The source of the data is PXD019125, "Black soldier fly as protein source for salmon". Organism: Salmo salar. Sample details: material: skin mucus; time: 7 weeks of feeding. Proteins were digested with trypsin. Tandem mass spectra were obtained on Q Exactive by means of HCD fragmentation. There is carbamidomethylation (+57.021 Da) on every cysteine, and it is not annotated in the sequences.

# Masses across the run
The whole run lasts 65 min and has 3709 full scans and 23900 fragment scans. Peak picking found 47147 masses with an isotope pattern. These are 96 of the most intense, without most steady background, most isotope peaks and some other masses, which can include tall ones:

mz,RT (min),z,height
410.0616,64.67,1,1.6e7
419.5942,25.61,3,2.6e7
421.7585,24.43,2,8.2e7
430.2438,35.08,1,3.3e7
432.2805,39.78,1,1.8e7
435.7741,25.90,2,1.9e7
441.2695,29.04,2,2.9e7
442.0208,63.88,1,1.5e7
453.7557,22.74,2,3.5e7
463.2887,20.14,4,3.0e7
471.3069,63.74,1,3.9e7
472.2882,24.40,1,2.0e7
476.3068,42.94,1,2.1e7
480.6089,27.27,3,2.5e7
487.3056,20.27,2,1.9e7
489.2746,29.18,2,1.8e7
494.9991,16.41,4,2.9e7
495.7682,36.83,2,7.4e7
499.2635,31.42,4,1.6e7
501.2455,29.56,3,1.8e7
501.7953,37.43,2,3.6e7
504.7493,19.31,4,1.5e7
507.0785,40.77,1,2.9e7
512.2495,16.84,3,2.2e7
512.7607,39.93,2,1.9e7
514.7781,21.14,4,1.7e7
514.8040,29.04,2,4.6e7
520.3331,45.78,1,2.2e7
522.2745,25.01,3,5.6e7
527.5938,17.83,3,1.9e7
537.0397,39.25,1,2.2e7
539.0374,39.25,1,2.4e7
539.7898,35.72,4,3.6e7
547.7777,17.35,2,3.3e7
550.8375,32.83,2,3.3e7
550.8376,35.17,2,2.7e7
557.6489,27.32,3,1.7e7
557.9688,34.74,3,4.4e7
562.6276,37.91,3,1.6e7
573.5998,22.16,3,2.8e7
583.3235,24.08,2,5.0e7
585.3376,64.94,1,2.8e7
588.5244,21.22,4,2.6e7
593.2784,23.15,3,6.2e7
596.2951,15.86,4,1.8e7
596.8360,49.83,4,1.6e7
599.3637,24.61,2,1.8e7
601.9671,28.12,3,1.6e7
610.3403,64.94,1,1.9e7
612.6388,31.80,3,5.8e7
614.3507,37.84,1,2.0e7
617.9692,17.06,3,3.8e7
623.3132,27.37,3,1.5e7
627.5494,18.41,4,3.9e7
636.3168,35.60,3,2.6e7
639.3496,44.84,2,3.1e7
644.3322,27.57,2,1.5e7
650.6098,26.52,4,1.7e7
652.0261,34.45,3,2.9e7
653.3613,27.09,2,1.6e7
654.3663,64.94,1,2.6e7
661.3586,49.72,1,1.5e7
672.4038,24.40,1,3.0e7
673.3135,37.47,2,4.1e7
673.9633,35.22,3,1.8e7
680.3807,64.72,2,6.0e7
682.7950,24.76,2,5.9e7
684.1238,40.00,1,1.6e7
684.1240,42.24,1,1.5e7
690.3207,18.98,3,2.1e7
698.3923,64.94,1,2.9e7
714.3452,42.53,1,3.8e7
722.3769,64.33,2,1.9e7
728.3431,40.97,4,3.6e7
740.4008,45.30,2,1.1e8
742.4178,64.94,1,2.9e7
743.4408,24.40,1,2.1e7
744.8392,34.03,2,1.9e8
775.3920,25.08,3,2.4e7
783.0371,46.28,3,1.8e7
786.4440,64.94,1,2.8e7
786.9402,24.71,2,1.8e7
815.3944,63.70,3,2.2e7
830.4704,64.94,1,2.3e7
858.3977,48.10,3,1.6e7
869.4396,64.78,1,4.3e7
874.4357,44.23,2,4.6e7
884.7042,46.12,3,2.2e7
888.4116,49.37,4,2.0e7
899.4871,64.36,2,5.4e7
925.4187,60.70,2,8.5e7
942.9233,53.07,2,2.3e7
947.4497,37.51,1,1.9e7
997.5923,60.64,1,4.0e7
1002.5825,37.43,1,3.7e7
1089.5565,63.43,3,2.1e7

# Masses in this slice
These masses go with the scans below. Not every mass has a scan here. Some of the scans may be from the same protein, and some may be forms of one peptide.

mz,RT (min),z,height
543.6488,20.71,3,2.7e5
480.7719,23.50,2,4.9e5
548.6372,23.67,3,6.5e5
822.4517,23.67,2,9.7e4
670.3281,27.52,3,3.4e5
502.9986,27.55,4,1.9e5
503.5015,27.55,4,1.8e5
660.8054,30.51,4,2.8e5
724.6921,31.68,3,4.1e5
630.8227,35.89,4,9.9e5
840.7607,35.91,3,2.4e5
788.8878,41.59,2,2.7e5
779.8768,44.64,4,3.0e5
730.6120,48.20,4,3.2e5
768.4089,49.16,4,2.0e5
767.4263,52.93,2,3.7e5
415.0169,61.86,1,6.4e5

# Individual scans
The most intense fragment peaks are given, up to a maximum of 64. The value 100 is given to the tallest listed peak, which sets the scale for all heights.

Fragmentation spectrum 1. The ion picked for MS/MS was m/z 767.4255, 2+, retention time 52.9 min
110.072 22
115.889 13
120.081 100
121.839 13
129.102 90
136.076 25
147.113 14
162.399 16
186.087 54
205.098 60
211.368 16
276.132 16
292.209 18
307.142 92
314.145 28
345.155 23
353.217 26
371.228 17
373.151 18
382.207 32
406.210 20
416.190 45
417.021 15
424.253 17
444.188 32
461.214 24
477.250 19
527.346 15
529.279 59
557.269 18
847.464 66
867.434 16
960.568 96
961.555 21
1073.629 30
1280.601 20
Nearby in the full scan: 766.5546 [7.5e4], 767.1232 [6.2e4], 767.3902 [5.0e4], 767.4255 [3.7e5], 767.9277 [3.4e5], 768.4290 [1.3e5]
ID: FGANAILGISLAVCK [0.99]
Protein: phosphopyruvate hydratase (eno1b, A0A1S3LBJ0)
Ions assigned:
F immonium	120.081
y1-H2O	129.102
y1	147.113
AN internal	186.087
b2	205.098
b3	276.132
y2	307.142
GANA internal	314.145
LGIS internal	371.228
b4-NH3	373.151
y3	406.210
b5-NH3	444.188
b5	461.214
y4	477.250
b6-NH3	557.269
y8	847.464
y9	960.568
y10	1073.629

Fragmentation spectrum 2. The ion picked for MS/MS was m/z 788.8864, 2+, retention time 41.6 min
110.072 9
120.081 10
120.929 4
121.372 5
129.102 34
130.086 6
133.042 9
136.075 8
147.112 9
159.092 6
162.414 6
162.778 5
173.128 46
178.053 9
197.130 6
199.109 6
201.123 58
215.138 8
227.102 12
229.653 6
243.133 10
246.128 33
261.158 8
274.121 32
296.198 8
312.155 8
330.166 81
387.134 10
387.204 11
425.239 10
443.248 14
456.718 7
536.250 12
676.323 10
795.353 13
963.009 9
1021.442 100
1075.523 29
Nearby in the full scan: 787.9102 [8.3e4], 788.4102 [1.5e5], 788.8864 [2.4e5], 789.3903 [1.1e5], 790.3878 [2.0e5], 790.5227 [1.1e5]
ID: SLELLPECVCASAK [0.99]
Protein: T-complex protein 1 subunit theta (cct8, A0ABM3CDY5)
Ions assigned:
y1-H2O	129.102
y1-NH3	130.086
C(cam) immonium	133.042
y1	147.112
a2	173.128
PE-CO internal	199.109
b2	201.123
LE-CO internal	215.138
PE internal	227.102
LE internal	243.133
b3-H2O	312.155
b3	330.166
PEC internal	387.134
b4-H2O	425.239
b4	443.248
y5	536.250
y7	795.353
y9	1021.442

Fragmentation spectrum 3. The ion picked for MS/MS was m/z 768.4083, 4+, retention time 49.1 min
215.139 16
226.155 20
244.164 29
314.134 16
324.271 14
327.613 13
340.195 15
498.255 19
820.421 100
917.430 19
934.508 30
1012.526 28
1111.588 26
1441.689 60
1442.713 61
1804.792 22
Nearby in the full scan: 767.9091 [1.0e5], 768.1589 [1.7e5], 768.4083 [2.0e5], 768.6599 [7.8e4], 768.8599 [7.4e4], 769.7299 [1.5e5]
ID: AYLRDFVFVSQDPKDQLLLGPTYGTPK picked at isotope +2 [0.60]
Protein: Trifunctional enzyme subunit beta, mitochondrial (ECHB, C0H9B8), if the peptide is right
Ions assigned:
y2-H2O	226.155
y2	244.164
b8-NH3(2+)	498.255
y8	820.421
b8	1012.526
b9	1111.588
b12	1441.689

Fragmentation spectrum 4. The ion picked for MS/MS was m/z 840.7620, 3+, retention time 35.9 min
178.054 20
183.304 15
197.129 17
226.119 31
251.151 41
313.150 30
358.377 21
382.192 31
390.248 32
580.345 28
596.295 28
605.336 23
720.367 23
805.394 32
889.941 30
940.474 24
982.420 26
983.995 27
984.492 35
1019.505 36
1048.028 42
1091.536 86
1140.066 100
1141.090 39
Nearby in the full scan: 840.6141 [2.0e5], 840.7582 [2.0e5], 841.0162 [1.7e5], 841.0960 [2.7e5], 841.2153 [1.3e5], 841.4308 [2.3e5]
ID: AAVPSGASTGIYEALELRDNDKSR [0.90]
Protein: phosphopyruvate hydratase (eno1b, A0A1S3LBJ0)
Ions assigned:
VP internal	197.129
PSGA internal	313.150
y3	390.248
y15(2+)	889.941
y16(2+)	940.474
y17(2+)	983.995
y17(2+) 13C	984.492
y18(2+)	1019.505
y19(2+)	1048.028
y20(2+)	1091.536
y21(2+)	1140.066

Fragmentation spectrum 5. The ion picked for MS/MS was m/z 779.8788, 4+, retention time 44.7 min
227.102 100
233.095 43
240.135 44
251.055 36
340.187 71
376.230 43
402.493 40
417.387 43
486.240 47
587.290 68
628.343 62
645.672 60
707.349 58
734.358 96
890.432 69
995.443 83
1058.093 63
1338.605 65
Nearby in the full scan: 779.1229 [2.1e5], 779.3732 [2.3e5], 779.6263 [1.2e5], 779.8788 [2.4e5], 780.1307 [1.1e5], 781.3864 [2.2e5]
ID: MENESKYLPELLAEKDSLDSSFTHAMK picked at isotope +3 [0.60]
Protein: KH domain-containing, RNA-binding, signal transduction-associated protein 1 (LOC106581236, A0A1S3NTY1), if the peptide is right
Ions assigned:
PE internal	227.102
a2	233.095
LPE internal	340.187
y4	486.240
y5	587.290
y6	734.358
y16(2+)	890.432
b8	995.443
y12	1338.605

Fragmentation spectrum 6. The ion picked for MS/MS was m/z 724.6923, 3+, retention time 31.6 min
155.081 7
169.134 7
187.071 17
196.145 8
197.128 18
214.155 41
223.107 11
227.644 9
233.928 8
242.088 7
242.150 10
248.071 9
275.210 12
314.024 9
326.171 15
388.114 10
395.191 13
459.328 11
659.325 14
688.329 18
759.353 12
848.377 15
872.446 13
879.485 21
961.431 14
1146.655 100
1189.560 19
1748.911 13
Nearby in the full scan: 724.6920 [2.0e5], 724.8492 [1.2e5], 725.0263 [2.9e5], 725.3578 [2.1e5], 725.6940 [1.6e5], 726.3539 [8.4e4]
ID: QITSYGESCPGLEQYAIKK [0.90]
Protein: T-complex protein 1 subunit theta (cct8, A0ABM3CDY5)
Ions assigned:
PG internal	155.081
GE internal	187.071
a2	214.155
b2	242.150
SC internal	248.071
y2	275.210
b3-NH3	326.171
y4	459.328
PGLEQY internal	688.329
b8-H2O	848.377
y7	879.485
y10	1146.655

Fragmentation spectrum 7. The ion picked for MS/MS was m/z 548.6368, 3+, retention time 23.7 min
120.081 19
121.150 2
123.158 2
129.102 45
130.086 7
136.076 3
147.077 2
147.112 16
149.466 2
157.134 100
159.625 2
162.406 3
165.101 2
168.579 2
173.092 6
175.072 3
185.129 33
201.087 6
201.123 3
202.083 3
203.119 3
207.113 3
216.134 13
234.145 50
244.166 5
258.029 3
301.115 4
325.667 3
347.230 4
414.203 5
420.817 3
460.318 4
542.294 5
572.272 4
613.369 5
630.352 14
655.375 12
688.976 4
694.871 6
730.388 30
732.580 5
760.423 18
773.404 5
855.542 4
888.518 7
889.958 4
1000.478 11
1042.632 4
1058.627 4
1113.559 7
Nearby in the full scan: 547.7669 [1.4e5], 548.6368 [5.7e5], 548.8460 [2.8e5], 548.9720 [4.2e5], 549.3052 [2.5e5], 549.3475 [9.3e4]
ID: ALAENSGIKGNELISK [0.99]
Protein: T-complex protein 1 subunit theta (cct8, A0ABM3CDY5)
Ions assigned:
y1-H2O	129.102
y1-NH3	130.086
y1	147.112
a2	157.134
AE-CO internal	173.092
b2	185.129
AE internal	201.087
IS internal	201.123
NS internal	202.083
y2-H2O	216.134
y2	234.145
GNE internal	301.115
y3	347.230
y4	460.318
y12(2+)	630.352
y13(2+)	694.871
y14(2+)	730.388
y7	760.423
y8	888.518
y10	1058.627

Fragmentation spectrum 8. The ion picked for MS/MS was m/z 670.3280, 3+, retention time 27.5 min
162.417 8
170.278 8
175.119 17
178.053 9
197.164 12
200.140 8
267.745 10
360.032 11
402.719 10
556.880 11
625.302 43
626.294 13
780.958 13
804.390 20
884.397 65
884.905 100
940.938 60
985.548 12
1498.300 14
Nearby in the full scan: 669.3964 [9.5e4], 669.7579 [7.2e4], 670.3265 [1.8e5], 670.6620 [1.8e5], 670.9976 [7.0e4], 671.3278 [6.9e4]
ID: KLCMNICVGESGDRLTR [0.90]
Protein: Large ribosomal subunit protein uL5 (LOC106570028, A0A1S3M3B5)
Ions assigned:
y1	175.119
y7(2+)	402.719
y11(2+)	625.302
y14(2+)	804.390
y15(2+)	884.397
y15(2+) 13C	884.905
y16(2+)	940.938

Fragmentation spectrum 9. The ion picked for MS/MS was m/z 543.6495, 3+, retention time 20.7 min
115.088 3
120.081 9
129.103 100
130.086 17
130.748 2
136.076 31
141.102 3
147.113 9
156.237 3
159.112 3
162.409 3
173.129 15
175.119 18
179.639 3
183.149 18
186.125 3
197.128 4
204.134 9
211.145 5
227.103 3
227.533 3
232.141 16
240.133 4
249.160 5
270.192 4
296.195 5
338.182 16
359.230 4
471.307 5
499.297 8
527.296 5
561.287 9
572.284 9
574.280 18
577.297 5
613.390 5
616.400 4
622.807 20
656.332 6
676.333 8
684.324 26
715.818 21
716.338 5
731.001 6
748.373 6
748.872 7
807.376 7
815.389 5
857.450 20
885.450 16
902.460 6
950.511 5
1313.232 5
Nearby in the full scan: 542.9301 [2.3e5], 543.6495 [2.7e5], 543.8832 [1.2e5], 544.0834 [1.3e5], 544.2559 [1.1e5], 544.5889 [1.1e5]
ID: RLQEETGAKISVLGK [0.90]
Protein: KH domain-containing, RNA-binding, signal transduction-associated protein 1 (LOC106581236, A0A1S3NTY1)
Ions assigned:
y1-H2O	129.103
y1-NH3	130.086
y1	147.113
y3(2+)	159.112
y2-H2O	186.125
y2	204.134
b2	270.192
a4	499.297
b4	527.296
y6	616.400
b5	656.332
a8	857.450
b8	885.450

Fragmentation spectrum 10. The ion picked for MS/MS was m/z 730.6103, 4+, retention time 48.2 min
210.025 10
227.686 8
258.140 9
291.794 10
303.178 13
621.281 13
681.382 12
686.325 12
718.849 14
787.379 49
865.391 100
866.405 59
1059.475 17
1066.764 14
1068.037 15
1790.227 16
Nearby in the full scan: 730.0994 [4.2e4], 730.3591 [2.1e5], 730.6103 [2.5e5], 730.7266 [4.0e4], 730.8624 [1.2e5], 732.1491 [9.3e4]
ID: VGAPAMEKFNLWGGSLSLGHPFGATGCR picked at isotope +2 [0.45]; or VGAPAMEKFN(deam)LWGGSLSLGHPFGATGCR picked at isotope +1 [0.10]
The extra dalton could be deamidation or an isotope peak.
Protein: Trifunctional enzyme subunit beta, mitochondrial (ECHB, C0H9B8), if the peptide is right
Ions assigned for the leading candidate:
y6	621.281
y16(2+)	787.379
y8	865.391
y10	1059.475

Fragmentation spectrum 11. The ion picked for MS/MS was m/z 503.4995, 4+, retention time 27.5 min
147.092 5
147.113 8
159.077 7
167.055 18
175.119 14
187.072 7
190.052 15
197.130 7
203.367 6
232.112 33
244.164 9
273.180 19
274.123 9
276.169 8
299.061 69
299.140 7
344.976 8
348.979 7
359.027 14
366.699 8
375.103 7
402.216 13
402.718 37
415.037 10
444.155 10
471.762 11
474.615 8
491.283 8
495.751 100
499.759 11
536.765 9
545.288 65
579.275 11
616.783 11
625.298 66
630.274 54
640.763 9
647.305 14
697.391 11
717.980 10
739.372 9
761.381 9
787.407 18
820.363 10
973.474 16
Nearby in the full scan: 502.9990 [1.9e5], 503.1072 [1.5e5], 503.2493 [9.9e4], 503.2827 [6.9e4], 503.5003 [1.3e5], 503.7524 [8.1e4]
ID: KLCMNICVGESGDRLTR picked at isotope +2 [0.99]
Protein: Large ribosomal subunit protein uL5 (LOC106570028, A0A1S3M3B5)
Ions assigned:
GE-CO internal	159.077
y1	175.119
GE internal	187.072
y4(2+)	273.180
LC internal	274.123
y2	276.169
b3	402.216
y7(2+)	402.718
y9(2+)	495.751
y10-NH3(2+)	536.765
y10(2+)	545.288
y11-NH3(2+)	616.783
y11(2+)	625.298
b5-NH3	630.274
b5	647.305
y7-NH3	787.407
y9-NH3	973.474

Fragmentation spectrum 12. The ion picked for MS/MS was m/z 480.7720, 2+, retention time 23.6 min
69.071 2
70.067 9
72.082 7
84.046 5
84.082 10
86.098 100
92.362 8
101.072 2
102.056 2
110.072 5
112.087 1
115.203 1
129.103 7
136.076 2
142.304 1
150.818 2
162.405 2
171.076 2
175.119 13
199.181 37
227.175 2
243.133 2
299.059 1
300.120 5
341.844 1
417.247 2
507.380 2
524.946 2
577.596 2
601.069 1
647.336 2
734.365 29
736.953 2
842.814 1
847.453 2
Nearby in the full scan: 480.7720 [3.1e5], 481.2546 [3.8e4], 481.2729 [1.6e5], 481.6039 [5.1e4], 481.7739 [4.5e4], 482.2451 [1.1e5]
ID: LISTEIER [0.98]
Protein: a variant or close relative of KH domain-containing, RNA-binding, signal transduction-associated protein 1 (LOC106581236, A0A1S3NTY1)
Ions assigned:
E-H2O immonium	84.046
L/I immonium	86.098
E immonium	102.056
R-NH3 immonium	112.087
y1	175.119
a2	199.181
b2	227.175
EI internal	243.133
y3	417.247
y5	647.336
y6	734.365
y7	847.453

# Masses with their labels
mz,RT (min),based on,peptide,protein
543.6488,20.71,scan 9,RLQEETGAKISVLGK,"KH domain-containing, RNA-binding, signal transduction-associated protein 1 (A0A1S3NTY1)"
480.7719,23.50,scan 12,LISTEIER,"a variant or close relative of KH domain-containing, RNA-binding, signal transduction-associated protein 1 (A0A1S3NTY1)"
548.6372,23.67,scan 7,ALAENSGIKGNELISK,cct8
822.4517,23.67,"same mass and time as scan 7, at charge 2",ALAENSGIKGNELISK,cct8
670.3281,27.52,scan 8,KLCMNICVGESGDRLTR,Large ribosomal subunit protein uL5 (A0A1S3M3B5)
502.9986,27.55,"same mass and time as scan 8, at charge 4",KLCMNICVGESGDRLTR,Large ribosomal subunit protein uL5 (A0A1S3M3B5)
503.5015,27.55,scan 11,KLCMNICVGESGDRLTR picked at isotope +2,Large ribosomal subunit protein uL5 (A0A1S3M3B5)
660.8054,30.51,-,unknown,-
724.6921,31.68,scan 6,QITSYGESCPGLEQYAIKK,cct8
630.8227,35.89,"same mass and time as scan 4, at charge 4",AAVPSGASTGIYEALELRDNDKSR,eno1b
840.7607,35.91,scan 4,AAVPSGASTGIYEALELRDNDKSR,eno1b
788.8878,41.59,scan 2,SLELLPECVCASAK,cct8
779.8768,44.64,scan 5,MENESKYLPELLAEKDSLDSSFTHAMK picked at isotope +3 (uncertain),"KH domain-containing, RNA-binding, signal transduction-associated protein 1 (A0A1S3NTY1), if the peptide is right"
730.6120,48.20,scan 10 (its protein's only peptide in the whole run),VGAPAMEKFNLWGGSLSLGHPFGATGCR picked at isotope +2 (only a guess),"ECHB, if the peptide is right (rests on one peptide)"
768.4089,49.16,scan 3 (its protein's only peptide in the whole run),AYLRDFVFVSQDPKDQLLLGPTYGTPK picked at isotope +2 (uncertain),"ECHB, if the peptide is right (rests on one peptide)"
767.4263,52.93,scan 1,FGANAILGISLAVCK,eno1b
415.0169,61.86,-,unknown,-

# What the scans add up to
- Scans 1 and 4: 2 peptides of phosphopyruvate hydratase (eno1b, A0A1S3LBJ0). These scans cover residues 33-56 and 106-120 of its 433 residues.
- Scans 2, 6 and 7: 3 peptides of T-complex protein 1 subunit theta (cct8, A0ABM3CDY5). These scans cover residues 139-152, 422-440 and 451-466 of its 557 residues.
- Scans 9 and 12: 2 peptides of KH domain-containing, RNA-binding, signal transduction-associated protein 1 (LOC106581236, A0A1S3NTY1) or of its close relatives. Scan 5 may belong here too.